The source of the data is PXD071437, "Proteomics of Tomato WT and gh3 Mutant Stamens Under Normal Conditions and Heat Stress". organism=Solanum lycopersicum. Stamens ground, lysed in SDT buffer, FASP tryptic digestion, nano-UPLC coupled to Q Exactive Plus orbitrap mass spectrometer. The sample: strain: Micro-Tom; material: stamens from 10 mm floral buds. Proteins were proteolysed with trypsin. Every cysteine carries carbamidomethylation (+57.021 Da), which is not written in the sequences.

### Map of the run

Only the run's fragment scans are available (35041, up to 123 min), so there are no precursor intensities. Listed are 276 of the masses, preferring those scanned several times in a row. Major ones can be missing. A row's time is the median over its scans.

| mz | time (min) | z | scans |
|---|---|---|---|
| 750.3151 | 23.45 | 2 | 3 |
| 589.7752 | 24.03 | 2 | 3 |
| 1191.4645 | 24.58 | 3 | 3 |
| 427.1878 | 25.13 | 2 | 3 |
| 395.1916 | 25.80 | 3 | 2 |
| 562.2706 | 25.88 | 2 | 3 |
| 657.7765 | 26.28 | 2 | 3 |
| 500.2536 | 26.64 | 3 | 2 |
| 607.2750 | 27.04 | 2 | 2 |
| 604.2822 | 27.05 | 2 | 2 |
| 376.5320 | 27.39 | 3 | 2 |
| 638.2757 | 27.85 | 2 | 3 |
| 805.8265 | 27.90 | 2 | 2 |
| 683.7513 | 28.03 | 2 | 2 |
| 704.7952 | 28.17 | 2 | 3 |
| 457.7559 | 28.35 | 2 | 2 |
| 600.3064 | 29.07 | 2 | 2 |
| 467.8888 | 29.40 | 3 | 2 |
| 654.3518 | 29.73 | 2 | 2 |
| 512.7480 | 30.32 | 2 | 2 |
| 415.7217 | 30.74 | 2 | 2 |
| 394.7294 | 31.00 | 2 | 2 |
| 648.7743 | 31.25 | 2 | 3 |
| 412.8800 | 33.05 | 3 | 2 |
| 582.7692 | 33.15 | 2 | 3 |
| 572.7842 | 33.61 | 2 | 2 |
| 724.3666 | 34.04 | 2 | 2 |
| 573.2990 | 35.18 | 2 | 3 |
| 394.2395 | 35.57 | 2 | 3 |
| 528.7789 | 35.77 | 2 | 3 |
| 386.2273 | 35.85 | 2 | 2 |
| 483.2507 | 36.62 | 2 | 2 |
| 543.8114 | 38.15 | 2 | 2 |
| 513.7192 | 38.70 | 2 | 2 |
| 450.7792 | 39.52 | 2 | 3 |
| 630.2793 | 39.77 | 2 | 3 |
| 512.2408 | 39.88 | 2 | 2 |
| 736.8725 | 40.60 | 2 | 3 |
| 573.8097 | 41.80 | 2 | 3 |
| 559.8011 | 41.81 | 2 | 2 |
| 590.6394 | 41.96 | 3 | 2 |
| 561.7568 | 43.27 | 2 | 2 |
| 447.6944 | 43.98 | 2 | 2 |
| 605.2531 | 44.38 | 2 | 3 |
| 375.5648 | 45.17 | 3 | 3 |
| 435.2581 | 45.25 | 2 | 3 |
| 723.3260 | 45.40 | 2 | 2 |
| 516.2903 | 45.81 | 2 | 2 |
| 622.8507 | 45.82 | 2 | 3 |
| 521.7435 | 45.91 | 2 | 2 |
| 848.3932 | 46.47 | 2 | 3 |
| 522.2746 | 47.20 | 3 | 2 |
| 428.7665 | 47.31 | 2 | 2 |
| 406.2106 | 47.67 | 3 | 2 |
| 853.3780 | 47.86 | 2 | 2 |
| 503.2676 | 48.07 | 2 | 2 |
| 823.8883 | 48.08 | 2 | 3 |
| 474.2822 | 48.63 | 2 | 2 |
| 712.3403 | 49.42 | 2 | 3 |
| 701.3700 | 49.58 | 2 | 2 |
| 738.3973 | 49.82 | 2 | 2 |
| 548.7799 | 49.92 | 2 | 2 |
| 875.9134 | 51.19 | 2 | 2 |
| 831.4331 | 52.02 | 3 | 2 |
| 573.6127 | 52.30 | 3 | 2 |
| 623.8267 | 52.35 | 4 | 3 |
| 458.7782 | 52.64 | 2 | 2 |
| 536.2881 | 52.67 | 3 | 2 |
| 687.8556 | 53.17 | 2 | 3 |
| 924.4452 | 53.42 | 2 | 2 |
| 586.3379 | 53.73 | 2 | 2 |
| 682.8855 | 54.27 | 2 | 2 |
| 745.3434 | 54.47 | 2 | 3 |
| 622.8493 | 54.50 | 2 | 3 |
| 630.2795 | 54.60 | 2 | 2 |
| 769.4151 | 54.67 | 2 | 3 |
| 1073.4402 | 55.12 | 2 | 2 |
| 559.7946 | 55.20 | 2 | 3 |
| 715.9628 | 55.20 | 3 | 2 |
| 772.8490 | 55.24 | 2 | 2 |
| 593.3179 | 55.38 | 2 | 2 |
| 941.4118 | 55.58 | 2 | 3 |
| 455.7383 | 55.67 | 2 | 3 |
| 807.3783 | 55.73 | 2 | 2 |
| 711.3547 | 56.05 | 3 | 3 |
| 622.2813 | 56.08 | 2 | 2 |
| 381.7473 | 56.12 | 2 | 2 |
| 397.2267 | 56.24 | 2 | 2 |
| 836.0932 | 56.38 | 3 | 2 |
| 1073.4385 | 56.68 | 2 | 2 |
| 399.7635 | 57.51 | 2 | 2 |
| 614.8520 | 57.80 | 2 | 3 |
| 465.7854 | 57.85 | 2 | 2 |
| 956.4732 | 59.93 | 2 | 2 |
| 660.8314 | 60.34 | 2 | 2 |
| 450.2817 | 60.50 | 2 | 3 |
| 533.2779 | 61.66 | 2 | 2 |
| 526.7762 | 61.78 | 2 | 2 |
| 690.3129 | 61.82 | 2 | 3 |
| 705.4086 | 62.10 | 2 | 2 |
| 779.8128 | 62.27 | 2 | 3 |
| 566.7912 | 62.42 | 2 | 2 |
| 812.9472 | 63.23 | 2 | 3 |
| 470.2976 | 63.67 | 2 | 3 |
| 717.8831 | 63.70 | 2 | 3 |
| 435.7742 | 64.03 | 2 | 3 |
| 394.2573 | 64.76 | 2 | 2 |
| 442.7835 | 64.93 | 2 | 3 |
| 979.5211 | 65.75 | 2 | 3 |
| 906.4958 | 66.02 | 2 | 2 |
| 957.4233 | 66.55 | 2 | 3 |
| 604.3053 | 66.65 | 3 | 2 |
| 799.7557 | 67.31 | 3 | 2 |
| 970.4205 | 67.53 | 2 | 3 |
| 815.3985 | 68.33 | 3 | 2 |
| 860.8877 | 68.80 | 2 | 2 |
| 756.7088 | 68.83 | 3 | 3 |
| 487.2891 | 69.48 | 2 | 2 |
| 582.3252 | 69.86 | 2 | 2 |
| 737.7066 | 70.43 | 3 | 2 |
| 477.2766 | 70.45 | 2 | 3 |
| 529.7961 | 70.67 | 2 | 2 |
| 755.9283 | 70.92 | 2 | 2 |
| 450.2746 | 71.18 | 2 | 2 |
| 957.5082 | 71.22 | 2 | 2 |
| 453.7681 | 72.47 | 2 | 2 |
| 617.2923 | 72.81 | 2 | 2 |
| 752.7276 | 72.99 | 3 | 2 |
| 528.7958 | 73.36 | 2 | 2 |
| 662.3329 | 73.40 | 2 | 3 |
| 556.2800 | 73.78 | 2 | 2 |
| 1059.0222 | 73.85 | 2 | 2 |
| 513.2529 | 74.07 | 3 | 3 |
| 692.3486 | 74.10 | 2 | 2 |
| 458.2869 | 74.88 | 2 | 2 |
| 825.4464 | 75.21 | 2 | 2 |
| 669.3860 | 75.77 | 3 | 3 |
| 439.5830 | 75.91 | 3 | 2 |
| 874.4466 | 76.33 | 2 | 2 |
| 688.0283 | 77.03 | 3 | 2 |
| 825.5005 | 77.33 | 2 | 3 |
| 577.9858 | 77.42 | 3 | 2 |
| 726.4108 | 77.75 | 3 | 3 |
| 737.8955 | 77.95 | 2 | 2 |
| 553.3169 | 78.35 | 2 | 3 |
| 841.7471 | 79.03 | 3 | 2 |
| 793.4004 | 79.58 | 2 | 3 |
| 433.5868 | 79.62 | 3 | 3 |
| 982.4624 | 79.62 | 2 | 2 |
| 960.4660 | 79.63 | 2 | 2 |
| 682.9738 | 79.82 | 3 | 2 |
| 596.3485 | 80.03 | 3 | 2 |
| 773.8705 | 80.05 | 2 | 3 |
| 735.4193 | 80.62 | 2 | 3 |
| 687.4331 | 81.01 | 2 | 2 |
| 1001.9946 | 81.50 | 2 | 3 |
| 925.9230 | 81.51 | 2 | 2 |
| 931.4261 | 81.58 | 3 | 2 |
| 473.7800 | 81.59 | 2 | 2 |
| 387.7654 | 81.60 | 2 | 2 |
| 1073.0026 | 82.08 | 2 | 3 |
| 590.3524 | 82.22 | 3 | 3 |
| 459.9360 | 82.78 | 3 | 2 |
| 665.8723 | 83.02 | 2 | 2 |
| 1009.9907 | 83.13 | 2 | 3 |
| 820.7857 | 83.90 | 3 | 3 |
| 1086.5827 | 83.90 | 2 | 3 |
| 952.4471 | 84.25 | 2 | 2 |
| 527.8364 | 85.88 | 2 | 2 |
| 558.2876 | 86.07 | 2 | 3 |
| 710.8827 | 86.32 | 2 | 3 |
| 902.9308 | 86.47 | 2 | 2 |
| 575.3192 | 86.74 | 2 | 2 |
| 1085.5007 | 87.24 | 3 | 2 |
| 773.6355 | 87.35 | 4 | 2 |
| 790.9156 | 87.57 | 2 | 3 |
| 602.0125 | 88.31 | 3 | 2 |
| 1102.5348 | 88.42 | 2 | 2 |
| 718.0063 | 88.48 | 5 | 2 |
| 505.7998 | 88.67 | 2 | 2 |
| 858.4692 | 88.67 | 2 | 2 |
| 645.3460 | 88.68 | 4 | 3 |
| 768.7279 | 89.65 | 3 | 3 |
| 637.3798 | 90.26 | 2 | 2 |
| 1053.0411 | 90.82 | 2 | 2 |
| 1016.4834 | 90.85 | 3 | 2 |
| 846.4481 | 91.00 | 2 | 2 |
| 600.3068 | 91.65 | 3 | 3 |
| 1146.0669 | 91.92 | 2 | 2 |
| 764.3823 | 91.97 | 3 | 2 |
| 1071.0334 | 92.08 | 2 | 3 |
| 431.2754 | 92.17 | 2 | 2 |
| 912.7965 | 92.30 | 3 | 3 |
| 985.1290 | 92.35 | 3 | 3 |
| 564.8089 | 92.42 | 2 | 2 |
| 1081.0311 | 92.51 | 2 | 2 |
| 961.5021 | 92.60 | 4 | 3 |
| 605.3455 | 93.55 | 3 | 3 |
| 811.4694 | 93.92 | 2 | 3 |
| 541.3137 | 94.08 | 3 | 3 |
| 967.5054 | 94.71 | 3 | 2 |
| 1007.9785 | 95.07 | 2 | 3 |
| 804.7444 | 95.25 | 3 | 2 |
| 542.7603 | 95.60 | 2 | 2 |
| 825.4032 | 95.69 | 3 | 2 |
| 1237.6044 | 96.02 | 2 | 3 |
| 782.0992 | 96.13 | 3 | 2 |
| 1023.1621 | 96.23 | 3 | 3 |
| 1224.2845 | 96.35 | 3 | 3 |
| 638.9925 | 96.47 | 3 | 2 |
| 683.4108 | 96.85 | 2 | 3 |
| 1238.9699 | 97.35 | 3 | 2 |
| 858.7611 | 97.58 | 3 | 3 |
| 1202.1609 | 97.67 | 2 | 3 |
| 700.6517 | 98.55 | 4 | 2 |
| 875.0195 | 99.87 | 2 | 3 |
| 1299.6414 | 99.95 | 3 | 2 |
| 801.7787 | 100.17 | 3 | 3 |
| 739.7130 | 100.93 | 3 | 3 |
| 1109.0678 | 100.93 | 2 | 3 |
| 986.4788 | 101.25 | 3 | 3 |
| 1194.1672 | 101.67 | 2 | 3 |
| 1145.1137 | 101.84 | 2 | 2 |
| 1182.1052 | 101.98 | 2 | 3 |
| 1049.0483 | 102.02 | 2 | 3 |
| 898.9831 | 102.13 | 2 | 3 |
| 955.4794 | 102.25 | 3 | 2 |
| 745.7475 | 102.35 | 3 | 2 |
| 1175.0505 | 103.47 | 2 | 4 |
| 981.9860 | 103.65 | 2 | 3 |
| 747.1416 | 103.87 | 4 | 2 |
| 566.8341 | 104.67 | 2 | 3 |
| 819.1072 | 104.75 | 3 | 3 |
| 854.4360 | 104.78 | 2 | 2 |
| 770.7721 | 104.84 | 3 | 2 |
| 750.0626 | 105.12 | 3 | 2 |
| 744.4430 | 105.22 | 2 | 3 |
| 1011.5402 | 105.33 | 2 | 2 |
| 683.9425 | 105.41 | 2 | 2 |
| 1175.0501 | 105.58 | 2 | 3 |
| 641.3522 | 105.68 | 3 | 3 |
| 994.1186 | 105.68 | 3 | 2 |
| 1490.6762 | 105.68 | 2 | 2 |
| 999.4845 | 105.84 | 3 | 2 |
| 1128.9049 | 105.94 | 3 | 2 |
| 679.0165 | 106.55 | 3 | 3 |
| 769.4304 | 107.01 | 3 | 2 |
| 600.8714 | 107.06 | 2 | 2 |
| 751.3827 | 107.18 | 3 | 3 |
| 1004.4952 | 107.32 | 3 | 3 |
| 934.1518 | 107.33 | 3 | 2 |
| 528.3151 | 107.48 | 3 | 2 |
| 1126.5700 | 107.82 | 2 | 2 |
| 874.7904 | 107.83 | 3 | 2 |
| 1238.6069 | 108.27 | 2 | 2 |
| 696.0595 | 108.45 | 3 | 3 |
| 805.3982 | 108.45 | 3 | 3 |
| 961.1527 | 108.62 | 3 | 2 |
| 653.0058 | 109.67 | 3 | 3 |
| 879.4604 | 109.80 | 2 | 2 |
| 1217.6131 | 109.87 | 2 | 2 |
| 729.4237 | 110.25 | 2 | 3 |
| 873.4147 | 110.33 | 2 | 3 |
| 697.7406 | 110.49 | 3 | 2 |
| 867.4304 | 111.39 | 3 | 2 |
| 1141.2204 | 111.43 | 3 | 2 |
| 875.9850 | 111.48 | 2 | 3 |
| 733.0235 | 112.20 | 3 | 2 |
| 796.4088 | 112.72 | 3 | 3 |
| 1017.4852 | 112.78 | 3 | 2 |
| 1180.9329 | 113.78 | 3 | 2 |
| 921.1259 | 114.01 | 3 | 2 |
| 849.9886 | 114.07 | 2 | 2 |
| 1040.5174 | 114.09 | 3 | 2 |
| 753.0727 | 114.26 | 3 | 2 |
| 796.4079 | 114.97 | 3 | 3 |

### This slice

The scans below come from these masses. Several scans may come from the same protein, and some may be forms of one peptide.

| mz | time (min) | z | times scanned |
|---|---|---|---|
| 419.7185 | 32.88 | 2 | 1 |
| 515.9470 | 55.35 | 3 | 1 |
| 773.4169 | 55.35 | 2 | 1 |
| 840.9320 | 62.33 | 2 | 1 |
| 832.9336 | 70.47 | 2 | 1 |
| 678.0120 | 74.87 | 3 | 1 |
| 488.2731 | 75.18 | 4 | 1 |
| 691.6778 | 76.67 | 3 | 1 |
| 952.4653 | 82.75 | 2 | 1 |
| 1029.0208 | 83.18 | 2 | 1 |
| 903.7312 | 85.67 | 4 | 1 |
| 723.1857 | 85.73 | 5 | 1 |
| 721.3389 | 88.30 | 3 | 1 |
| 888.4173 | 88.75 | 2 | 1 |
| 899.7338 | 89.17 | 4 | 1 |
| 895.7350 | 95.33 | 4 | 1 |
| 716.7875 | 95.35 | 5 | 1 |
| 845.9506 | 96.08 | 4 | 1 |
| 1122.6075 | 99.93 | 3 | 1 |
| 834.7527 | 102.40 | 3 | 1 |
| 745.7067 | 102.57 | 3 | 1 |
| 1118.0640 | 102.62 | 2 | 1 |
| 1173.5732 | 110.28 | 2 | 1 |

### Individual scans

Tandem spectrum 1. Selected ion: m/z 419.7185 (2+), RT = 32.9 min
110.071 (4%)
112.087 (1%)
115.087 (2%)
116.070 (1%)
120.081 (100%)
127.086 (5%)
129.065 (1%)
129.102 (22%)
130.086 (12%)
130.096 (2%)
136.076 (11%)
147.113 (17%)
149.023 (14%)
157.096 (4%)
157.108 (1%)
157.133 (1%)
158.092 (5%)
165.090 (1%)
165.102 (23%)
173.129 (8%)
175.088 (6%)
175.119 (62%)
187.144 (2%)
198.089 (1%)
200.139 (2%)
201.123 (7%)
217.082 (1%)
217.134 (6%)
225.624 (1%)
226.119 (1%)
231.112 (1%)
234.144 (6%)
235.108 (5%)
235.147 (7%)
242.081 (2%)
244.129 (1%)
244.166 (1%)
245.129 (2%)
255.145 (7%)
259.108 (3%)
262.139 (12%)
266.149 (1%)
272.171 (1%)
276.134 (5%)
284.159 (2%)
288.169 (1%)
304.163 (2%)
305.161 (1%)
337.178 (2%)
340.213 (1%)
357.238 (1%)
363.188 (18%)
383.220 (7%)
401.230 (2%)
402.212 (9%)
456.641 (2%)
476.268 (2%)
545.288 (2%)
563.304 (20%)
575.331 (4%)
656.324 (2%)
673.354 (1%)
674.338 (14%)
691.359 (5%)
Possible sequences:
1. FQSLTDK: secure
Protein: a variant or close relative of Heat shock cognate protein 80 (HSC80, P36181)
Annotated peaks: Imm-F = 120.081 | y1-H2O = 129.102 | y1-NH3 = 130.086 | y1 = 147.113 | internal SL-CO = 173.129 | internal SL = 201.123 | internal TD = 217.082 | y2-H2O = 244.129 | b2-NH3 = 259.108 | y2 = 262.139 | b2 = 276.134 | y6-H2O^2 = 337.178 | y3 = 363.188 | y4 = 476.268 | y5-H2O = 545.288 | y5 = 563.304 | y6-H2O = 673.354 | y6-NH3 = 674.338 | y6 = 691.359

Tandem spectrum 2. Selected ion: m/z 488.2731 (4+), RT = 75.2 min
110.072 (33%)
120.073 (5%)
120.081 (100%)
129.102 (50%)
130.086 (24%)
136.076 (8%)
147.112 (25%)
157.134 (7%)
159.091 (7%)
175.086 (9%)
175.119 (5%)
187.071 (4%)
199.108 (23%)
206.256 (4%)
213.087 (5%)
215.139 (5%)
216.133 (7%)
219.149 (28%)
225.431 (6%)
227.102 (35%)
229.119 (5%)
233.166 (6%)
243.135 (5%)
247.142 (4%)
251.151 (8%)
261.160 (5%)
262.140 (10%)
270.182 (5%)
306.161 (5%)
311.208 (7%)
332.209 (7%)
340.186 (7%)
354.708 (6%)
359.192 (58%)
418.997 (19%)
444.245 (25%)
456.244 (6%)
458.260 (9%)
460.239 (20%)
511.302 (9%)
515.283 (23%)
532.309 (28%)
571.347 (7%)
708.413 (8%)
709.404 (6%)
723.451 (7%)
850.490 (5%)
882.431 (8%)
Possible sequences:
1. SKLDAQPELFIHIVPDK: secure
Protein: a variant or close relative of Heat shock cognate protein 80 (HSC80, P36181)
Annotated peaks: Imm-H = 110.072 | Imm-F = 120.081 | y1-H2O = 129.102 | y1-NH3 = 130.086 | y1 = 147.112 | internal DA = 187.071 | b2-NH3 = 199.108 | internal PD = 213.087 | internal EL-CO = 215.139 | b2 = 216.133 | internal PE = 227.102 | internal LD = 229.119 | internal LF-CO = 233.166 | internal EL = 243.135 | internal IH = 251.151 | internal LF = 261.160 | y2 = 262.140 | b3-H2O = 311.208 | internal PEL = 340.186 | y6^2 = 354.708 | y3 = 359.192 | b4 = 444.245 | y4 = 458.260 | internal LFIH = 511.302 | b5 = 515.283 | y5 = 571.347 | y6 = 708.413 | y12-H2O^2 = 709.404

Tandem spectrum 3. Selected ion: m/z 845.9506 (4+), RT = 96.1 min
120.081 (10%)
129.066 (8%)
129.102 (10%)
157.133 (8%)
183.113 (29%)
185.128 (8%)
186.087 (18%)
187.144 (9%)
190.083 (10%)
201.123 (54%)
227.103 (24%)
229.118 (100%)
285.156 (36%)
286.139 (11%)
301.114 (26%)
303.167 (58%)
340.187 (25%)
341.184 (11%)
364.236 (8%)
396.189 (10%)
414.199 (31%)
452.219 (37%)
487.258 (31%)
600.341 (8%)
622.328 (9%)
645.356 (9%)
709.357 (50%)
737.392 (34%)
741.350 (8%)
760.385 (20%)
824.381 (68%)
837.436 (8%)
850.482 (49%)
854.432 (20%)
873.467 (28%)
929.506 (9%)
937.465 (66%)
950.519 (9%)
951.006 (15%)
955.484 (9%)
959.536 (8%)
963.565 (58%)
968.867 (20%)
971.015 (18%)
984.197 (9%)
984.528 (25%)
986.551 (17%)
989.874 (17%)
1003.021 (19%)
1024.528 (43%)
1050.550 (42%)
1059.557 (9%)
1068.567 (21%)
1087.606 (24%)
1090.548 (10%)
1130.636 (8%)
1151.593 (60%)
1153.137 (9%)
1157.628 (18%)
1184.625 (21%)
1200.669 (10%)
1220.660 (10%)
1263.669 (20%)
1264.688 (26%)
Possible sequences:
1. LDGQPELFIHIIPDKANNTLTIIDSGIGM[Oxidation]TK: probable
Protein: Heat shock cognate protein 80 (HSC80, P36181)
Annotated peaks: Imm-F = 120.081 | y1-H2O = 129.102 | internal GQ = 186.087 | a2 = 201.123 | internal PE = 227.103 | b2 = 229.118 | b3 = 286.139 | internal DGQ = 301.114 | internal PEL = 340.187 | internal PDK = 341.184 | internal IHI = 364.236 | b4-H2O = 396.189 | b4 = 414.199 | y4 = 452.219 | internal PELF = 487.258 | internal PELFI = 600.341 | y6 = 622.328 | y7-CH4SO = 645.356 | y7 = 709.357 | y8-CH4SO = 760.385 | y8 = 824.381 | y9-CH4SO = 873.467 | y9 = 937.465 | y19-CH4SO^2 = 971.015 | y10-CH4SO = 986.551 | y27^3 = 989.874 | y19^2 = 1003.021 | y10 = 1050.550 | y20^2 = 1059.557 | y11-CH4SO = 1087.606 | y11 = 1151.593 | b21-NH3^2 = 1157.628 | y22^2 = 1184.625 | b11 = 1263.669 | y12 = 1264.688

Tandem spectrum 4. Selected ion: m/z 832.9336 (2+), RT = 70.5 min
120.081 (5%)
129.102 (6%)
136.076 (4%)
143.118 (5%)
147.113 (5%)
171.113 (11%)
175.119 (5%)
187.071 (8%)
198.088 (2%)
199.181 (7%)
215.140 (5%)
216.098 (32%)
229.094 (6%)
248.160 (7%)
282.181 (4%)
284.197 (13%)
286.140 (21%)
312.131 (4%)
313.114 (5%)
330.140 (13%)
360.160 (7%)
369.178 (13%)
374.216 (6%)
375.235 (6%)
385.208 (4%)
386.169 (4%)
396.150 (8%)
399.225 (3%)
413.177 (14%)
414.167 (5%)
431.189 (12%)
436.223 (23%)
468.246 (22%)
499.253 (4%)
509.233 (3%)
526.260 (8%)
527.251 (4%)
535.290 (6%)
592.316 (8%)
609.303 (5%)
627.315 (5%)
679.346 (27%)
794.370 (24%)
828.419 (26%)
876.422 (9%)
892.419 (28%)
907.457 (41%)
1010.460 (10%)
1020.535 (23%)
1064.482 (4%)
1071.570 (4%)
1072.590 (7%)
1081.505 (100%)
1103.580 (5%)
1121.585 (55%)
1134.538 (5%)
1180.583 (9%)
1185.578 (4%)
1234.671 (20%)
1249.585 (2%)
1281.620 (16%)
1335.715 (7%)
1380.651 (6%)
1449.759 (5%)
Possible sequences:
1. TNNTLTIIDSGVGMTK: secure
Protein: a variant or close relative of Heat shock cognate protein 80 (HSC80, P36181)
Annotated peaks: y1-H2O = 129.102 | y1 = 147.113 | b2-H2O = 198.088 | internal TL = 215.140 | b2 = 216.098 | internal NN = 229.094 | y2 = 248.160 | b3-H2O = 312.131 | b3-NH3 = 313.114 | b3 = 330.140 | b4-H2O = 413.177 | b4-NH3 = 414.167 | b4 = 431.189 | y4 = 436.223 | b5-H2O = 526.260 | b5-NH3 = 527.251 | y5 = 535.290 | y6 = 592.316 | b6-H2O = 627.315 | y7 = 679.346 | y8 = 794.370 | y9 = 907.457 | y10 = 1020.535 | y11-H2O = 1103.580 | y11 = 1121.585 | y12 = 1234.671 | y13 = 1335.715 | y14 = 1449.759
Likely co-fragmented peptide: DAVVTVPAYFNDAQR, 2+, precursor 833.41. Ions: y1 = 175.119 | b2 = 187.071 | b3 = 286.140 | y3 = 374.216 | b4 = 385.208 | y9 = 1081.505 | y11 = 1281.620

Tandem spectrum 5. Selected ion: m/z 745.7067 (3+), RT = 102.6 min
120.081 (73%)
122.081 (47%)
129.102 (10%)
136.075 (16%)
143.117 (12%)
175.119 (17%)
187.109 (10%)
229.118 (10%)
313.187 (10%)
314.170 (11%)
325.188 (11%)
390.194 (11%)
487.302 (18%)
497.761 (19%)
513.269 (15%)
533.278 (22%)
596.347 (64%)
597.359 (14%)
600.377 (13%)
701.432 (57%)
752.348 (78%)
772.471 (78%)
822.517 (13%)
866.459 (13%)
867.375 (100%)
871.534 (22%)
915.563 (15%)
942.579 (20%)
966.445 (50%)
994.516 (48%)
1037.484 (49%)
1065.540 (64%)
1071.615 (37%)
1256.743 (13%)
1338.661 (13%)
Possible sequences:
1. DAINVVLTASDVAVDGFCVNR: probable
Protein: Uncharacterized protein (A0A3Q7G4Y3)
Annotated peaks: Imm-F = 120.081 | y1 = 175.119 | internal NVV = 313.187 | b5 = 513.269 | y6 = 752.348 | y7 = 867.375 | y8 = 966.445 | y9 = 1037.484
Likely co-fragmented peptide: SMVGHLLGAAGAVEAVATIQAIR, 3+, precursor 745.75. Ions: y4 = 487.302 | y6 = 701.432 | y7 = 772.471 | b9 = 866.459 | y8 = 871.534 | y9 = 942.579 | b11 = 994.516 | y10 = 1071.615

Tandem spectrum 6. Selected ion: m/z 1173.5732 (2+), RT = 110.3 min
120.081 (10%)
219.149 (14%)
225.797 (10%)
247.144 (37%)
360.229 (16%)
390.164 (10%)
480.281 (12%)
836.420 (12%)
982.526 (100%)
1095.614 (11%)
Possible sequences:
1. VFIMDNCEELIPEYLSFVK: probable
Protein: a variant or close relative of Heat shock cognate protein 80 (HSC80, P36181)
Annotated peaks: Imm-F = 120.081 | a2 = 219.149 | b2 = 247.144 | b3 = 360.229 | internal PEY = 390.164 | y4 = 480.281 | y8 = 982.526 | y9 = 1095.614

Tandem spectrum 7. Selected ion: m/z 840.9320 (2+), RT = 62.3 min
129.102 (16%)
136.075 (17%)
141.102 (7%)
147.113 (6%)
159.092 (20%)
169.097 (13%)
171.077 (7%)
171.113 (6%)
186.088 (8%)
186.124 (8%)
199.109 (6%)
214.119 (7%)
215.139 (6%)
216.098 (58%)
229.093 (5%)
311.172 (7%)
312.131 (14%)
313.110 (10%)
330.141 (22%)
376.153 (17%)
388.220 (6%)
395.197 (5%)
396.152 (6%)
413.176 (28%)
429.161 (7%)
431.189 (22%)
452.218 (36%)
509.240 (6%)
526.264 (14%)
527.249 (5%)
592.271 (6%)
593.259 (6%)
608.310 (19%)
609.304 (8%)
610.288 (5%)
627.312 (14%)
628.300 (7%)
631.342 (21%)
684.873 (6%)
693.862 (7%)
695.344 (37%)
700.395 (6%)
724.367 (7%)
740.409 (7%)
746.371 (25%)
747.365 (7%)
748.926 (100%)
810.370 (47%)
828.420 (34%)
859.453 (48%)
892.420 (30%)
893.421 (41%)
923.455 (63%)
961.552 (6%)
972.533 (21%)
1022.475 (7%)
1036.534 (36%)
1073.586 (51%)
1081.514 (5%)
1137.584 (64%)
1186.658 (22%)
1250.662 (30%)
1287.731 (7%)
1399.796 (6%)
Against scan 4, this peptide measures about 16.00 Da heavier. Shared peaks include scan 4's b2, b3, b4 and y1. Shifted by that mass: scan 4's y4 to 452.218, y6 to 608.310, y7 to 695.344, y8 to 810.370, y9 to 923.455.
Possible sequences:
1. TNNTLTIIDSGVGM[Oxidation]TK: probable
Protein: a variant or close relative of Heat shock cognate protein 80 (HSC80, P36181)
Annotated peaks: y1-H2O = 129.102 | y1 = 147.113 | internal GVG = 214.119 | internal TL = 215.139 | b2 = 216.098 | internal NN = 229.093 | b3-H2O = 312.131 | b3 = 330.141 | y4-CH4SO = 388.220 | y3 = 395.197 | b4-H2O = 413.176 | b4 = 431.189 | y4 = 452.218 | b5-H2O = 526.264 | b5-NH3 = 527.249 | y6 = 608.310 | b6-H2O = 627.312 | b6-NH3 = 628.300 | y7-CH4SO = 631.342 | y7 = 695.344 | y8-CH4SO = 746.371 | y8 = 810.370 | y9-CH4SO = 859.453 | y9 = 923.455 | y10-CH4SO = 972.533 | y10 = 1036.534 | y11-CH4SO = 1073.586 | y11 = 1137.584 | y12 = 1250.662

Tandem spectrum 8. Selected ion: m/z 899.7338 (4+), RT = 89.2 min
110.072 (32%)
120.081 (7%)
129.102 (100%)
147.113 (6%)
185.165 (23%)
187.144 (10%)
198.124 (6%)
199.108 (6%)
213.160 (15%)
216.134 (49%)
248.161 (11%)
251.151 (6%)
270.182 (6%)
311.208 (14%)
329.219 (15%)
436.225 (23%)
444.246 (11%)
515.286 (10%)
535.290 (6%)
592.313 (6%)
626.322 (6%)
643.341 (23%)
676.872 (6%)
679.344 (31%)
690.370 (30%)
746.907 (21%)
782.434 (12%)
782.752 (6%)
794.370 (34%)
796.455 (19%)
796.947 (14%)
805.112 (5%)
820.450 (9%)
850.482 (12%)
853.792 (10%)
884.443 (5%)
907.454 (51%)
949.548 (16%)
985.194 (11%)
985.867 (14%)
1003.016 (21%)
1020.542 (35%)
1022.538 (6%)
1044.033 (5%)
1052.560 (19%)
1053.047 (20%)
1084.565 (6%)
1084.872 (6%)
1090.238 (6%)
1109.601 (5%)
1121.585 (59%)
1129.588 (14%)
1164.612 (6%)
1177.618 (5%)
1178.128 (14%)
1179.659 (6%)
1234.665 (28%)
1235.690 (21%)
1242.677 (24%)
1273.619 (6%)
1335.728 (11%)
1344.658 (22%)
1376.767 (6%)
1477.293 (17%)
Against scan 2, the neutral mass is about 1645.84 Da heavier. Recurring here: that scan's b2, b4, b5 and y1. Shifted by that mass, divided by the ion's charge: scan 2's y6^2 to 1177.618 (y22^2 here).
Possible sequences:
1. SKLDAQPELFIHIVPDKTNNTLTIIDSGVGMTK: secure
Protein: a variant or close relative of Heat shock cognate protein 80 (HSC80, P36181)
Annotated peaks: Imm-H = 110.072 | Imm-F = 120.081 | y1-H2O = 129.102 | y1 = 147.113 | internal IV-CO = 185.165 | b2-H2O = 198.124 | b2-NH3 = 199.108 | internal IV = 213.160 | b2 = 216.134 | y2 = 248.161 | internal IH = 251.151 | b3-H2O = 311.208 | b3 = 329.219 | y4 = 436.225 | b4 = 444.246 | b5 = 515.286 | y5 = 535.290 | y6 = 592.313 | b6-NH3 = 626.322 | b6 = 643.341 | y7 = 679.344 | b12^2 = 690.370 | b13^2 = 746.907 | y8 = 794.370 | b14^2 = 796.455 | y9 = 907.454 | y27^3 = 985.194 | y19^2 = 1003.016 | y10 = 1020.542 | y20-NH3^2 = 1044.033 | y20^2 = 1052.560 | y11 = 1121.585 | b10 = 1129.588 | y22^2 = 1177.618 | y22^2 iso1 = 1178.128 | y12 = 1234.665 | b11 = 1242.677 | y13 = 1335.728 | y27^2 = 1477.293

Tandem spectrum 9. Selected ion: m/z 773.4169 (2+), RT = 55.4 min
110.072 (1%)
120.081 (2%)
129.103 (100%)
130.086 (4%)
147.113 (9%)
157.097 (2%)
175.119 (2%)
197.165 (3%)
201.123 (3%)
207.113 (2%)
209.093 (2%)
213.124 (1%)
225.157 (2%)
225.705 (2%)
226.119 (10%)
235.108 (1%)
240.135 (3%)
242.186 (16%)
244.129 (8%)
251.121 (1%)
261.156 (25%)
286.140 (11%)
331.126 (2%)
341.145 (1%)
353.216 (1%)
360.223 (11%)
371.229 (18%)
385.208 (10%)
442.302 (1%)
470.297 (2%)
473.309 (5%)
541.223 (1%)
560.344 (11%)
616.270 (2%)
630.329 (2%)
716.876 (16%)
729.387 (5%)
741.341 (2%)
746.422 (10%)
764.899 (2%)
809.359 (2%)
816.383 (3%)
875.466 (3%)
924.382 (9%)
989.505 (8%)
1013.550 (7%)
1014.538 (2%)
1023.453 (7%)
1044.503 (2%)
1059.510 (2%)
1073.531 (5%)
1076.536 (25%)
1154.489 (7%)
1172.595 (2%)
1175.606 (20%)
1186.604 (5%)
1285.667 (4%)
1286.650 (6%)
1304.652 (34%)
Possible sequences:
1. IKEVSNEWSLVNK: secure
Protein: a variant or close relative of Heat shock cognate protein 80 (HSC80, P36181)
Annotated peaks: y1-H2O = 129.103 | y1-NH3 = 130.086 | y1 = 147.113 | internal SL = 201.123 | b2-NH3 = 225.157 | b2 = 242.186 | y2-NH3 = 244.129 | y2 = 261.156 | internal SNE = 331.126 | b3-H2O = 353.216 | y3 = 360.223 | b3 = 371.229 | a4 = 442.302 | b4 = 470.297 | y4 = 473.309 | y5 = 560.344 | y12^2 = 716.876 | y6-NH3 = 729.387 | y6 = 746.422 | p-NH3^2 = 764.899 | y7 = 875.466 | y8 = 989.505 | y9-NH3 = 1059.510 | b9 = 1073.531 | y9 = 1076.536 | y10 = 1175.606 | b10 = 1186.604 | b11 = 1285.667 | y11-H2O = 1286.650 | y11 = 1304.652
Likely co-fragmented peptide: GVSFMVDNCSTTAR, 2+, precursor 772.85. Ions: b2 = 157.097 | y1 = 175.119 | y7 = 809.359 | y8 = 924.382 | y9 = 1023.453 | y10 = 1154.489

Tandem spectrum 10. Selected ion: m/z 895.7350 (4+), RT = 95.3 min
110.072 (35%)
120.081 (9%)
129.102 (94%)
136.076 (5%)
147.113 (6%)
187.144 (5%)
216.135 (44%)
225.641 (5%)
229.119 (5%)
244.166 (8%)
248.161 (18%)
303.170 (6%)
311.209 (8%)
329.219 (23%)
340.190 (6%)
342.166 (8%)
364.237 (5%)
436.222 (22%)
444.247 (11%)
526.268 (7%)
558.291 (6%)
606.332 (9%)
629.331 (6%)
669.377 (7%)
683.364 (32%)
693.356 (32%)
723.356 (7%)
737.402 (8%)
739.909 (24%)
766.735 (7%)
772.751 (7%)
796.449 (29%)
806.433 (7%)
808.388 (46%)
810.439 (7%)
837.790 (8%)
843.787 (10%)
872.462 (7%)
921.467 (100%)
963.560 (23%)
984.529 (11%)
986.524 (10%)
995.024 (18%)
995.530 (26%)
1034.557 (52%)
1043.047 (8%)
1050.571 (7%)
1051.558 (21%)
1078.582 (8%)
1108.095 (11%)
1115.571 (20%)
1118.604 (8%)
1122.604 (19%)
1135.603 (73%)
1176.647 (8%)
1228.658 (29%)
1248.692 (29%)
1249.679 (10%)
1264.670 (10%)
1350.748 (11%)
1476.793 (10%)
Possible sequences:
1. SKLDGQPELFIHIIPDKANNTLTIIDSGIGMTK: secure
Protein: Heat shock cognate protein 80 (HSC80, P36181)
Annotated peaks: Imm-H = 110.072 | Imm-F = 120.081 | y1-H2O = 129.102 | y1 = 147.113 | b2 = 216.135 | internal LD = 229.119 | y2 = 248.161 | b3-H2O = 311.209 | b3 = 329.219 | internal PEL = 340.190 | internal IHI = 364.237 | y4 = 436.222 | b4 = 444.247 | b10^2 = 558.291 | y6 = 606.332 | b6 = 629.331 | b12^2 = 683.364 | y7 = 693.356 | internal PELFIH = 737.402 | b13^2 = 739.909 | b14^2 = 796.449 | y8 = 808.388 | y9 = 921.467 | y27^3 = 984.529 | y19-NH3^2 = 986.524 | y19^2 = 995.024 | y19^2 iso1 = 995.530 | y10 = 1034.557 | y20-NH3^2 = 1043.047 | b19-NH3^2 = 1050.571 | y20^2 = 1051.558 | y21^2 = 1108.095 | b10 = 1115.571 | y11 = 1135.603 | y22^2 = 1176.647 | b11 = 1228.658 | y12 = 1248.692 | b23-H2O^2 = 1264.670

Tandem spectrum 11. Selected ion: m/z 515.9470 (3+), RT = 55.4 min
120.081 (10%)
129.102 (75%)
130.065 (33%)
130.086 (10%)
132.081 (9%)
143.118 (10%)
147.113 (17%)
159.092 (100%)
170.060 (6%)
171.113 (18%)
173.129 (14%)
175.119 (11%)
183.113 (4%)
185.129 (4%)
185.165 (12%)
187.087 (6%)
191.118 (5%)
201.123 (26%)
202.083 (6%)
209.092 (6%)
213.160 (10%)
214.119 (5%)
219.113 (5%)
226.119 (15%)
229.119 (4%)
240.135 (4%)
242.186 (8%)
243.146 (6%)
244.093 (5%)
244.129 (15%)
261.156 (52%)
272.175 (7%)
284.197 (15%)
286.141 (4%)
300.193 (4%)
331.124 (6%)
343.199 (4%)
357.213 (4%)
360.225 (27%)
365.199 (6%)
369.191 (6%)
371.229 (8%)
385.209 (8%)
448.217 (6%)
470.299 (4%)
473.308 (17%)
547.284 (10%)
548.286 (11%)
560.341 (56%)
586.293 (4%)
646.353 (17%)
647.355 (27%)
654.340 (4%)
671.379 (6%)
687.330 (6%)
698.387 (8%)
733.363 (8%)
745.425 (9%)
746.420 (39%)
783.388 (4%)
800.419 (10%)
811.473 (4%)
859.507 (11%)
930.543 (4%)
The same neutral mass as scan 9, at another charge and at about the same time. The peaks in common include that scan's b3, b4, y1, y2, y3, y4, y5 and y6.
Possible sequences:
1. IKEVSNEWSLVNK: secure
Protein: a variant or close relative of Heat shock cognate protein 80 (HSC80, P36181)
Annotated peaks: y1-H2O = 129.102 | y1-NH3 = 130.086 | y1 = 147.113 | Imm-W = 159.092 | internal SL-CO = 173.129 | internal SL-H2O = 183.113 | internal LV-CO = 185.165 | internal SL = 201.123 | internal SN = 202.083 | internal LV = 213.160 | internal VN = 214.119 | internal EV = 229.119 | b2 = 242.186 | y2-H2O = 243.146 | internal NE = 244.093 | y2-NH3 = 244.129 | y2 = 261.156 | internal SLV = 300.193 | internal SNE = 331.124 | y3-NH3 = 343.199 | internal KEV = 357.213 | y3 = 360.225 | y6-NH3^2 = 365.199 | b3 = 371.229 | b4 = 470.299 | y4 = 473.308 | y5 = 560.341 | b6-NH3 = 654.340 | b6 = 671.379 | y6 = 746.420 | b7-NH3 = 783.388 | b7 = 800.419
Likely co-fragmented peptide: VALVVVTGDR, 2+, precursor 514.81. Ions: b2 = 171.113 | y1 = 175.119 | b3 = 284.197 | y4 = 448.217 | y5 = 547.284 | y6 = 646.353 | y7 = 745.425

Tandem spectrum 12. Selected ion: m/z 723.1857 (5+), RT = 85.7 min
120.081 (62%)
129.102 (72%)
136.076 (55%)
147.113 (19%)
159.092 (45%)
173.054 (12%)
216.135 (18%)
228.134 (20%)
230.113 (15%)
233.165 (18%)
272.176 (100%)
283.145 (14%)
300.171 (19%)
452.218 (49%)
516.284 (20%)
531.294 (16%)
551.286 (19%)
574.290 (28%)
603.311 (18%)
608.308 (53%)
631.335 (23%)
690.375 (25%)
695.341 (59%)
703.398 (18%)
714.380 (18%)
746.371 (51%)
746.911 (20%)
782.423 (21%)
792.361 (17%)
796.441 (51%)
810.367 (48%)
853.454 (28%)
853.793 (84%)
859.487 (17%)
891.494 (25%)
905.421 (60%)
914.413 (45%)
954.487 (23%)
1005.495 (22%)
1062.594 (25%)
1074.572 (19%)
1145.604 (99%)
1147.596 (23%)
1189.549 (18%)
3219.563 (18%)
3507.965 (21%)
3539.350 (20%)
Relative to scan 8, the neutral mass is about 15.99 Da heavier. Recurring here: that scan's b2, b12^2, b13^2, b14^2 and y1. Shifted by that mass: that scan's y4 to 452.218, y5 to 551.286, y6 to 608.308, y7 to 695.341, y8 to 810.367.
Possible sequences:
1. SKLDAQPELFIHIVPDKTNNTLTIIDSGVGM[Oxidation]TK: probable
Protein: a variant or close relative of Heat shock cognate protein 80 (HSC80, P36181)
Annotated peaks: Imm-F = 120.081 | y1-H2O = 129.102 | y1 = 147.113 | b2 = 216.135 | y4 = 452.218 | y5 = 551.286 | y6 = 608.308 | b12^2 = 690.375 | y7 = 695.341 | y8-CH4SO = 746.371 | b13^2 = 746.911 | y8-H2O = 792.361 | b14^2 = 796.441 | y8 = 810.367

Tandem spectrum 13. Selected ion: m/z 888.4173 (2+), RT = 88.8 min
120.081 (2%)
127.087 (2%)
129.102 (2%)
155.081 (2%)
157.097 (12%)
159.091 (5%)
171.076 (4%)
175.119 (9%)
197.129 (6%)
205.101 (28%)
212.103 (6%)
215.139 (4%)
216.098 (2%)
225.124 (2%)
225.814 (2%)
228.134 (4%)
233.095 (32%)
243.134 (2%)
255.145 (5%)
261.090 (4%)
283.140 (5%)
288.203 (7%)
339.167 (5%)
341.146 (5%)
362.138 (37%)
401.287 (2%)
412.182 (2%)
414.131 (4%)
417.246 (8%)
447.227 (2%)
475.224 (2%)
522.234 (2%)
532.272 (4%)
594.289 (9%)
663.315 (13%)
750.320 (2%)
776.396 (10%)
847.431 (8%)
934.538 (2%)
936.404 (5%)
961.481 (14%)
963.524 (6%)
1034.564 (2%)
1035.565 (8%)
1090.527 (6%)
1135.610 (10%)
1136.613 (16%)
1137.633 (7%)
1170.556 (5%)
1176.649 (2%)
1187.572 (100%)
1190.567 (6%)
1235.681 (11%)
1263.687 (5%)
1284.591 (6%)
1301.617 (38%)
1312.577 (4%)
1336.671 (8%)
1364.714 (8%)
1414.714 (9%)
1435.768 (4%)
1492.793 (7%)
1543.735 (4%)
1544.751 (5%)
Possible sequences:
1. TMEINPENAIMDELR: secure
Protein: a variant or close relative of Heat shock cognate protein 80 (HSC80, P36181)
Annotated peaks: y1 = 175.119 | a2 = 205.101 | internal NP = 212.103 | internal EI-CO = 215.139 | internal EI-H2O = 225.124 | internal IN = 228.134 | b2 = 233.095 | internal EI = 243.134 | internal ME = 261.090 | y2 = 288.203 | internal NPE = 341.146 | b3 = 362.138 | internal PENA = 412.182 | y3 = 417.246 | a4 = 447.227 | b4 = 475.224 | y4 = 532.272 | y10^2 = 594.289 | y5 = 663.315 | y6 = 776.396 | y7 = 847.431 | y8 = 961.481 | y9 = 1090.527 | y10-NH3 = 1170.556 | y10 = 1187.572 | y11-NH3 = 1284.591 | y11 = 1301.617 | y13 = 1543.735 | y13 iso1 = 1544.751

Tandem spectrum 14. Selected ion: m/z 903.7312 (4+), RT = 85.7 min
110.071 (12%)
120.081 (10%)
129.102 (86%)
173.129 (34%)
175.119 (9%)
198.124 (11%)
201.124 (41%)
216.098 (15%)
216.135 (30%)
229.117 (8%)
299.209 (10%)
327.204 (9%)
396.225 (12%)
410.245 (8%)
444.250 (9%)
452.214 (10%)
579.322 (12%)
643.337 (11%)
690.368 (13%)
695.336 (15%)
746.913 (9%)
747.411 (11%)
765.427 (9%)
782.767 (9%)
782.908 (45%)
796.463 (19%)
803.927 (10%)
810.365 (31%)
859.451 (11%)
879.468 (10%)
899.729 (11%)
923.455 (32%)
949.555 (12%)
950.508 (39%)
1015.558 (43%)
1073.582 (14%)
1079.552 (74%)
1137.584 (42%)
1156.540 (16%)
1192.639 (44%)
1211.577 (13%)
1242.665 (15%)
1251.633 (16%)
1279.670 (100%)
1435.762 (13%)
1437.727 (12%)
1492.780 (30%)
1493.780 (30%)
The same neutral mass as scan 12, at another charge and at about the same time. The peaks in common include scan 12's b2, b12^2, b13^2, y4, y7 and y8.
Possible sequences:
1. SKLDAQPELFIHIVPDKTNNTLTIIDSGVGM[Oxidation]TK: probable
Protein: a variant or close relative of Heat shock cognate protein 80 (HSC80, P36181)
Annotated peaks: Imm-H = 110.071 | Imm-F = 120.081 | y1-H2O = 129.102 | b2-H2O = 198.124 | b2 = 216.135 | b4 = 444.250 | y4 = 452.214 | b6 = 643.337 | b12^2 = 690.368 | y7 = 695.336 | b13^2 = 746.913 | b13^2 iso1 = 747.411 | y8 = 810.365 | b23^3 = 859.451 | y9 = 923.455 | y11-CH4SO = 1073.582 | y11 = 1137.584 | b11 = 1242.665 | b23-H2O^2 = 1279.670 | b27-H2O^2 = 1493.780

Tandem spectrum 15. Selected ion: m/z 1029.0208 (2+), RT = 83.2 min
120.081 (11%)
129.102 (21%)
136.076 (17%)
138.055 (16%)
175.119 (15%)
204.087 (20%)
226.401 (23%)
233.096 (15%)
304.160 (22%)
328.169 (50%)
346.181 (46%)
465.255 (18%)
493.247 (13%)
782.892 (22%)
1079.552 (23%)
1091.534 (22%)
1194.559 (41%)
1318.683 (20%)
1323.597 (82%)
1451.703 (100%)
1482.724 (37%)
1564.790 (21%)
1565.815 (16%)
Possible sequences:
1. MTLFLKEDQLEYLEER: secure
Protein: a variant or close relative of Heat shock cognate protein 80 (HSC80, P36181)
Annotated peaks: Imm-F = 120.081 | Imm-Y = 136.076 | y1 = 175.119 | b2 = 233.096 | y2 = 304.160 | b3-H2O = 328.169 | b3 = 346.181 | a4 = 465.255 | b4 = 493.247 | y12^2 = 782.892 | y8 = 1079.552 | y9 = 1194.559 | y10 = 1323.597 | y11 = 1451.703 | y12 = 1564.790

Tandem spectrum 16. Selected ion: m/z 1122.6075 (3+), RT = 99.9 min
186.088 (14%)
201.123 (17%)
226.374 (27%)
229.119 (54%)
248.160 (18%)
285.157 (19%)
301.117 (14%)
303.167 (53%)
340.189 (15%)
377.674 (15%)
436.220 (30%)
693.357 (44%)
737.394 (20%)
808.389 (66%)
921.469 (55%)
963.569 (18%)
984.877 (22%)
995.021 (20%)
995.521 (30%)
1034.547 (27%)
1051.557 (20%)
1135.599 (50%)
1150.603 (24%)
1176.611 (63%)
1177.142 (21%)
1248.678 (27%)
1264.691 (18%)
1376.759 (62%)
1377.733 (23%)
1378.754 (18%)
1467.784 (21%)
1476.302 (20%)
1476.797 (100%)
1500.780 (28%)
Possible sequences:
1. LDGQPELFIHIIPDKANNTLTIIDSGIGMTK isolated at M+1: probable
Protein: Heat shock cognate protein 80 (HSC80, P36181)
Annotated peaks: internal GQ = 186.088 | a2 = 201.123 | b2 = 229.119 | y2 = 248.160 | internal PEL = 340.189 | y4 = 436.220 | y7 = 693.357 | internal PELFIH = 737.394 | y8 = 808.389 | y9 = 921.469 | y19^2 = 995.021 | b9-H2O = 995.521 | y10 = 1034.547 | y20^2 = 1051.557 | y11 = 1135.599 | b10 = 1150.603 | y22^2 = 1176.611 | y12 = 1248.678 | b12 = 1376.759 | y27-NH3^2 = 1467.784 | y27^2 = 1476.302 | y27^2 iso1 = 1476.797

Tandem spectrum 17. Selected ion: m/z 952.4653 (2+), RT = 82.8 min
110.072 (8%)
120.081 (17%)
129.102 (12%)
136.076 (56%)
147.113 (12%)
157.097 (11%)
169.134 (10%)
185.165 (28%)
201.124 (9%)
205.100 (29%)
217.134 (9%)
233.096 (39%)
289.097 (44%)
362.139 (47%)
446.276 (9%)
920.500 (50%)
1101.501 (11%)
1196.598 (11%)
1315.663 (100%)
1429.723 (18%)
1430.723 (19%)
Relative to scan 13, this peptide measures about 128.10 Da heavier. The peaks in common include scan 13's b2 and b3. Shifted by that mass: scan 13's y10 to 1315.663 (y11 here), y11 to 1429.723 (y12 here).
Possible sequences:
1. TMEINPENAIMDELRK: probable
Protein: a variant or close relative of Heat shock cognate protein 80 (HSC80, P36181)
Annotated peaks: y1-H2O = 129.102 | y1 = 147.113 | a2 = 205.100 | b2 = 233.096 | b3 = 362.139 | y11 = 1315.663 | y12 = 1429.723 | y12 iso1 = 1430.723

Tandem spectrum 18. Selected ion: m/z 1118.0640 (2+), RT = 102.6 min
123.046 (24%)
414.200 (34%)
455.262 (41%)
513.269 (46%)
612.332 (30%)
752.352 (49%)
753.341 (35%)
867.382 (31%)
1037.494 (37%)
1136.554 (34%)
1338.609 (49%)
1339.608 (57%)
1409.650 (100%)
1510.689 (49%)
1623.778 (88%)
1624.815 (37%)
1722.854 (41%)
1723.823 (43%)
The same neutral mass as scan 5, in a different charge state and at about the same time. Recurring here: that scan's b5, y6, y7 and y9.
Possible sequences:
1. DAINVVLTASDVAVDGFCVNR: probable
Protein: Uncharacterized protein (A0A3Q7G4Y3)
Annotated peaks: b4 = 414.200 | b5 = 513.269 | b6 = 612.332 | y6 = 752.352 | y7 = 867.382 | y9 = 1037.494 | y10 = 1136.554 | y12 = 1338.609 | y12 iso1 = 1339.608 | y13 = 1409.650 | y14 = 1510.689 | y15 = 1623.778 | y16 = 1722.854

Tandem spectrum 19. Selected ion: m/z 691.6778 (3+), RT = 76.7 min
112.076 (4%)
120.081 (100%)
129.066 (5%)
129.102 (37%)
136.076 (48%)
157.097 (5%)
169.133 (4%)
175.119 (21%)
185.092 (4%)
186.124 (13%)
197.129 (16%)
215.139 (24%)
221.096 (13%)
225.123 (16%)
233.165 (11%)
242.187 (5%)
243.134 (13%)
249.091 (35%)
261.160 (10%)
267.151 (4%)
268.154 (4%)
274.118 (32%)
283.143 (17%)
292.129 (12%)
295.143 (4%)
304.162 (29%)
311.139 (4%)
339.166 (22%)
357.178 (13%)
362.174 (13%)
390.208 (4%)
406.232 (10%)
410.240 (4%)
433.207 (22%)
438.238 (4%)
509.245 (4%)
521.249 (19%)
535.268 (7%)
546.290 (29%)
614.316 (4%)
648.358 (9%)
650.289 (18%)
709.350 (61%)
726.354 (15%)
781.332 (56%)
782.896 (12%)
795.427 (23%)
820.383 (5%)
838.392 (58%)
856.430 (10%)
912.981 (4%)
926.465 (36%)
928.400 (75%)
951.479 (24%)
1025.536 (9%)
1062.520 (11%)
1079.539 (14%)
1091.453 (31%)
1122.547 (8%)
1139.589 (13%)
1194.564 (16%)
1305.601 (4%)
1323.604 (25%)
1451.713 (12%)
Compared with scan 15, this peptide measures about 15.98 Da heavier. The peaks in common include scan 15's y1, y2, y8, y9, y10, y11 and y12^2. Shifted by that mass: scan 15's b3 to 362.174.
Possible sequences:
1. M[Oxidation]TLFLKEDQLEYLEER: secure
Protein: a variant or close relative of Heat shock cognate protein 80 (HSC80, P36181)
Annotated peaks: Imm-F = 120.081 | Imm-Y = 136.076 | y1 = 175.119 | b2-CH4SO = 185.092 | internal TL-H2O = 197.129 | internal TL = 215.139 | a2 = 221.096 | internal LE-H2O = 225.123 | internal LF-CO = 233.165 | internal LK = 242.187 | internal LE = 243.134 | b2 = 249.091 | internal LF = 261.160 | y2 = 304.162 | internal DQL = 357.178 | b3 = 362.174 | y3 = 433.207 | b4 = 509.245 | y4 = 546.290 | y5 = 709.350 | y11^2 = 726.354 | y12^2 = 782.896 | y6-H2O = 820.383 | y6 = 838.392 | y13^2 = 856.430 | y14^2 = 912.981 | y7 = 951.479 | y8-NH3 = 1062.520 | y8 = 1079.539 | b9 = 1122.547 | y9 = 1194.564 | y10-H2O = 1305.601 | y10 = 1323.604 | y11 = 1451.713
Likely co-fragmented peptide: GSFYFMEMNTR, 2+, precursor 691.80. Ions: b3 = 292.129 | y3 = 390.208 | y4 = 521.249 | y5 = 650.289 | y6 = 781.332 | y7 = 928.400

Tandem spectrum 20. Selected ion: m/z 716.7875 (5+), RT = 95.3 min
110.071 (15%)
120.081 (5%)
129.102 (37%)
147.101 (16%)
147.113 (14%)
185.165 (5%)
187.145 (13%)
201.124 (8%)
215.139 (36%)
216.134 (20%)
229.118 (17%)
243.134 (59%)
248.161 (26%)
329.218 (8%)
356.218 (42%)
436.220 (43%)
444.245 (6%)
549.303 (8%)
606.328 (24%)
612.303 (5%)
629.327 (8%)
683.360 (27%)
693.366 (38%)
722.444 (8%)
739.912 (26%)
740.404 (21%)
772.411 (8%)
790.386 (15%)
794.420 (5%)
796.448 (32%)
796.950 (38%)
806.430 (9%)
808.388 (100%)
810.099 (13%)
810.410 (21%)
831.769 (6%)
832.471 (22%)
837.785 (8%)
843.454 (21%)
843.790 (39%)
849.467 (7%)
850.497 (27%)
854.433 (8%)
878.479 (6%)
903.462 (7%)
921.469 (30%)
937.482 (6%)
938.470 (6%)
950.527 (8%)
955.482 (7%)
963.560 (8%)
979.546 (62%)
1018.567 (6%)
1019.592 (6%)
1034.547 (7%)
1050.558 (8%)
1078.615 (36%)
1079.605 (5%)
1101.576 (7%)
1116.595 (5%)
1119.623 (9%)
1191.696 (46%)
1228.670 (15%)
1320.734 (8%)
Same neutral mass as scan 10, in a different charge state and at about the same time. Recurring here: that scan's y1, y2, y4, y6, y7, y8, y9 and y10.
Possible sequences:
1. SKLDGQPELFIHIIPDKANNTLTIIDSGIGMTK: secure
Protein: Heat shock cognate protein 80 (HSC80, P36181)
Annotated peaks: Imm-H = 110.071 | Imm-F = 120.081 | y1-H2O = 129.102 | y1 = 147.113 | internal TL-CO = 187.145 | internal LD-CO = 201.124 | internal TL = 215.139 | b2 = 216.134 | internal LD = 229.118 | y2 = 248.161 | b3 = 329.218 | y4 = 436.220 | b4 = 444.245 | y5 = 549.303 | y6 = 606.328 | b6-NH3 = 612.303 | b6 = 629.327 | b12^2 = 683.360 | y7 = 693.366 | b13^2 = 739.912 | y8-H2O = 790.386 | b14^2 = 796.448 | b14^2 iso1 = 796.950 | y8 = 808.388 | b23^3 = 849.467 | y9-H2O = 903.462 | y9 = 921.469 | y18-H2O^2 = 937.482 | y10 = 1034.547 | b19-NH3^2 = 1050.558 | b11 = 1228.670
Likely co-fragmented peptide: IELVEQLTFLTK, 2+, precursor 717.42. Ions: b2 = 243.134 | b3 = 356.218 | y6 = 722.444 | y8 = 979.546 | y9 = 1078.615 | y10 = 1191.696 | y11 = 1320.734

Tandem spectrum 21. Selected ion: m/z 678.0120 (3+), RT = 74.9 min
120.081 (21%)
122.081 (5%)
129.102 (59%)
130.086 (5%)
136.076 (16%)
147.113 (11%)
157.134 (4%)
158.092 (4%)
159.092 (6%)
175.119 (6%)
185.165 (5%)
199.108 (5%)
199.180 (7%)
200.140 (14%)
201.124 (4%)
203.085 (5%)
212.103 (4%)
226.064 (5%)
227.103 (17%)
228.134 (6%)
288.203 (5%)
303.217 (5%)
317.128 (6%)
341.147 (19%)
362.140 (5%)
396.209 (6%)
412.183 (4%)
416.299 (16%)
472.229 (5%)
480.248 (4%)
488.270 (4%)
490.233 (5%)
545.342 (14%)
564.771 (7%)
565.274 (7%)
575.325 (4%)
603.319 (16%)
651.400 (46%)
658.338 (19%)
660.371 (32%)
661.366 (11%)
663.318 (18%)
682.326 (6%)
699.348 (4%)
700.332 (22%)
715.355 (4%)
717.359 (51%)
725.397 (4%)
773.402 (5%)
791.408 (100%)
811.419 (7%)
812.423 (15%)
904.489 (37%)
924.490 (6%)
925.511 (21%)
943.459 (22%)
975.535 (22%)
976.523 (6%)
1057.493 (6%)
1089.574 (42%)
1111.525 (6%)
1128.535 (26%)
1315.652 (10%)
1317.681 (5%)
Relative to scan 17, this peptide measures about 128.10 Da heavier. Shared peaks include that scan's y1 and y11. Shifted by that mass: that scan's b3 to 490.233 (b4 here).
Possible sequences:
1. KTMEINPENAIMDELRK: secure
Protein: a variant or close relative of Heat shock cognate protein 80 (HSC80, P36181)
Annotated peaks: y1-H2O = 129.102 | y1-NH3 = 130.086 | y1 = 147.113 | internal PE-CO = 199.108 | y3-NH3^2 = 200.140 | internal NP = 212.103 | internal PE = 227.103 | internal IN = 228.134 | y2 = 303.217 | internal NPE = 341.147 | internal TME = 362.140 | y6^2 = 396.209 | internal PENA = 412.183 | y3 = 416.299 | b8^2 = 472.229 | y8^2 = 488.270 | b4 = 490.233 | y4 = 545.342 | b10^2 = 564.771 | b10^2 iso1 = 565.274 | a5 = 575.325 | b5 = 603.319 | y11^2 = 658.338 | y5 = 660.371 | b6-H2O = 699.348 | b6-NH3 = 700.332 | y12^2 = 715.355 | b6 = 717.359 | y6-H2O = 773.402 | y6 = 791.408 | y7 = 904.489 | b8 = 943.459 | y8 = 975.535 | b9 = 1057.493 | y9 = 1089.574 | b10-NH3 = 1111.525 | b10 = 1128.535 | y11 = 1315.652

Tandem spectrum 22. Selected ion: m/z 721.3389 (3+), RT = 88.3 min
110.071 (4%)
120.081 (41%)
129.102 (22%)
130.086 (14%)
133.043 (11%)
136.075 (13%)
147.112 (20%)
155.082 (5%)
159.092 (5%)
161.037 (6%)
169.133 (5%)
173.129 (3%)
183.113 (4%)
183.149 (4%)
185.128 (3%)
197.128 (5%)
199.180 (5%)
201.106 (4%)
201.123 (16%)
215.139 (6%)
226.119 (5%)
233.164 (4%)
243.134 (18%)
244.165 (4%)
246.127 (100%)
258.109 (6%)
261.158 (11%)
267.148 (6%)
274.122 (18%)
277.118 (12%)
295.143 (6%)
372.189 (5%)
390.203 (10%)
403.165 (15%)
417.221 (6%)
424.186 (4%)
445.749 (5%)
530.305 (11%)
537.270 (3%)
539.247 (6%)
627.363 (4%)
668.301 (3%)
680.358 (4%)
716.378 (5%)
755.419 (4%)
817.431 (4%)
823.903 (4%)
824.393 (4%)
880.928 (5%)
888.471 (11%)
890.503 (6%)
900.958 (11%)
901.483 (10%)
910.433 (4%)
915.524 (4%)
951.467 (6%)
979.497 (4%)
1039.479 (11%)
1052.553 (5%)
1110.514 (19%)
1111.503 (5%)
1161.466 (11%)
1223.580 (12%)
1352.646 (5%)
Possible sequences:
1. CIELFFEIAENKEDYNK: secure
Protein: a variant or close relative of Heat shock cognate protein 80 (HSC80, P36181)
Annotated peaks: Imm-F = 120.081 | y1-H2O = 129.102 | y1-NH3 = 130.086 | a1 = 133.043 | Imm-Y = 136.075 | y1 = 147.112 | internal IE-CO = 215.139 | internal IE = 243.134 | a2 = 246.127 | y2 = 261.158 | b2 = 274.122 | internal FE = 277.118 | internal ENK = 372.189 | internal ELF = 390.203 | b3 = 403.165 | y4 = 539.247 | y5 = 668.301 | y13^2 = 823.903 | y7 = 910.433 | y8 = 1039.479 | y9 = 1110.514 | y10 = 1223.580 | y11 = 1352.646

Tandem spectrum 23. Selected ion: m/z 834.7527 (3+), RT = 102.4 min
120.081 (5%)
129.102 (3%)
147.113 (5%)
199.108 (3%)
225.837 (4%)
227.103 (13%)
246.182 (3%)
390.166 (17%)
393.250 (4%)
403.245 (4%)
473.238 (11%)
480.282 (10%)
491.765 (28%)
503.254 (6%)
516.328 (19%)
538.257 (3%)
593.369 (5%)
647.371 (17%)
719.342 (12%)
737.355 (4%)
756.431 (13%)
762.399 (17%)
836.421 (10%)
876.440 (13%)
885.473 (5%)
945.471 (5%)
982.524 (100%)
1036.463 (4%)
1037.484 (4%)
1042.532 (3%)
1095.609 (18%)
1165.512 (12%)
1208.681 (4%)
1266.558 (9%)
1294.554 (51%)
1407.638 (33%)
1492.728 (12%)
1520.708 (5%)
Compared with scan 6, this peptide measures about 156.10 Da heavier. Shared peaks include that scan's y4, y8 and y9. Moved by the same mass: scan 6's b2 to 403.245 (b3 here), b3 to 516.328 (b4 here).
Possible sequences:
1. RVFIMDNCEELIPEYLSFVK: secure
Protein: a variant or close relative of Heat shock cognate protein 80 (HSC80, P36181)
Annotated peaks: b2-NH3^2 = 120.081 | y1-H2O = 129.102 | y1 = 147.113 | internal PE-CO = 199.108 | internal PE = 227.103 | y2 = 246.182 | internal PEY = 390.166 | y3 = 393.250 | b3 = 403.245 | y4 = 480.282 | y8^2 = 491.765 | internal IPEY = 503.254 | b4 = 516.328 | y5 = 593.369 | b5 = 647.371 | internal PEYLSF = 737.355 | y6 = 756.431 | b6 = 762.399 | b7 = 876.440 | y7 = 885.473 | y8 = 982.524 | b8 = 1036.463 | y9 = 1095.609 | b9 = 1165.512 | a10 = 1266.558 | b10 = 1294.554 | b11 = 1407.638

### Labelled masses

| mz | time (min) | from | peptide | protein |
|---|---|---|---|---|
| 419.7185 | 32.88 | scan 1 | FQSLTDK | a variant or close relative of HSC80 |
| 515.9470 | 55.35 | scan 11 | IKEVSNEWSLVNK | a variant or close relative of HSC80 |
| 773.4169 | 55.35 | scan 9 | IKEVSNEWSLVNK | a variant or close relative of HSC80 |
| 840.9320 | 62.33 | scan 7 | TNNTLTIIDSGVGM[Oxidation]TK | a variant or close relative of HSC80 |
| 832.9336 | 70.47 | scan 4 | TNNTLTIIDSGVGMTK | a variant or close relative of HSC80 |
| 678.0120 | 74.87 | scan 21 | KTMEINPENAIMDELRK | a variant or close relative of HSC80 |
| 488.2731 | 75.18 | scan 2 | SKLDAQPELFIHIVPDK | a variant or close relative of HSC80 |
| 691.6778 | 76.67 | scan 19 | M[Oxidation]TLFLKEDQLEYLEER | a variant or close relative of HSC80 |
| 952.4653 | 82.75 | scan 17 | TMEINPENAIMDELRK | a variant or close relative of HSC80 |
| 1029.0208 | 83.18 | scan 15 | MTLFLKEDQLEYLEER | a variant or close relative of HSC80 |
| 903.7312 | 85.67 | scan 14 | SKLDAQPELFIHIVPDKTNNTLTIIDSGVGM[Oxidation]TK | a variant or close relative of HSC80 |
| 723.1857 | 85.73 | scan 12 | SKLDAQPELFIHIVPDKTNNTLTIIDSGVGM[Oxidation]TK | a variant or close relative of HSC80 |
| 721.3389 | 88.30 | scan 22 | CIELFFEIAENKEDYNK | a variant or close relative of HSC80 |
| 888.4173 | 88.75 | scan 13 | TMEINPENAIMDELR | a variant or close relative of HSC80 |
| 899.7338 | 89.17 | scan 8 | SKLDAQPELFIHIVPDKTNNTLTIIDSGVGMTK | a variant or close relative of HSC80 |
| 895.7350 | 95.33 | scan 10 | SKLDGQPELFIHIIPDKANNTLTIIDSGIGMTK | HSC80 |
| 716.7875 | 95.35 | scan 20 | SKLDGQPELFIHIIPDKANNTLTIIDSGIGMTK | HSC80 |
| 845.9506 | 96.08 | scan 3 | LDGQPELFIHIIPDKANNTLTIIDSGIGM[Oxidation]TK | HSC80 |
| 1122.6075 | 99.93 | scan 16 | LDGQPELFIHIIPDKANNTLTIIDSGIGMTK isolated at M+1 | HSC80 |
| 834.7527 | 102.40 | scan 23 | RVFIMDNCEELIPEYLSFVK | a variant or close relative of HSC80 |
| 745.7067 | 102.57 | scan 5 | DAINVVLTASDVAVDGFCVNR | Uncharacterized protein (A0A3Q7G4Y3) |
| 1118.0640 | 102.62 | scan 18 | DAINVVLTASDVAVDGFCVNR | Uncharacterized protein (A0A3Q7G4Y3) |
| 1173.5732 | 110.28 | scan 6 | VFIMDNCEELIPEYLSFVK | a variant or close relative of HSC80 |

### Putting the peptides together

- Scans 1, 2, 3, 4, 6, 7, 8, 9, 10, 11, 12, 13, 14, 15, 16, 17, 19, 20, 21, 22 and 23: 14 peptides of Heat shock cognate protein 80 (HSC80, P36181) or of its close relatives.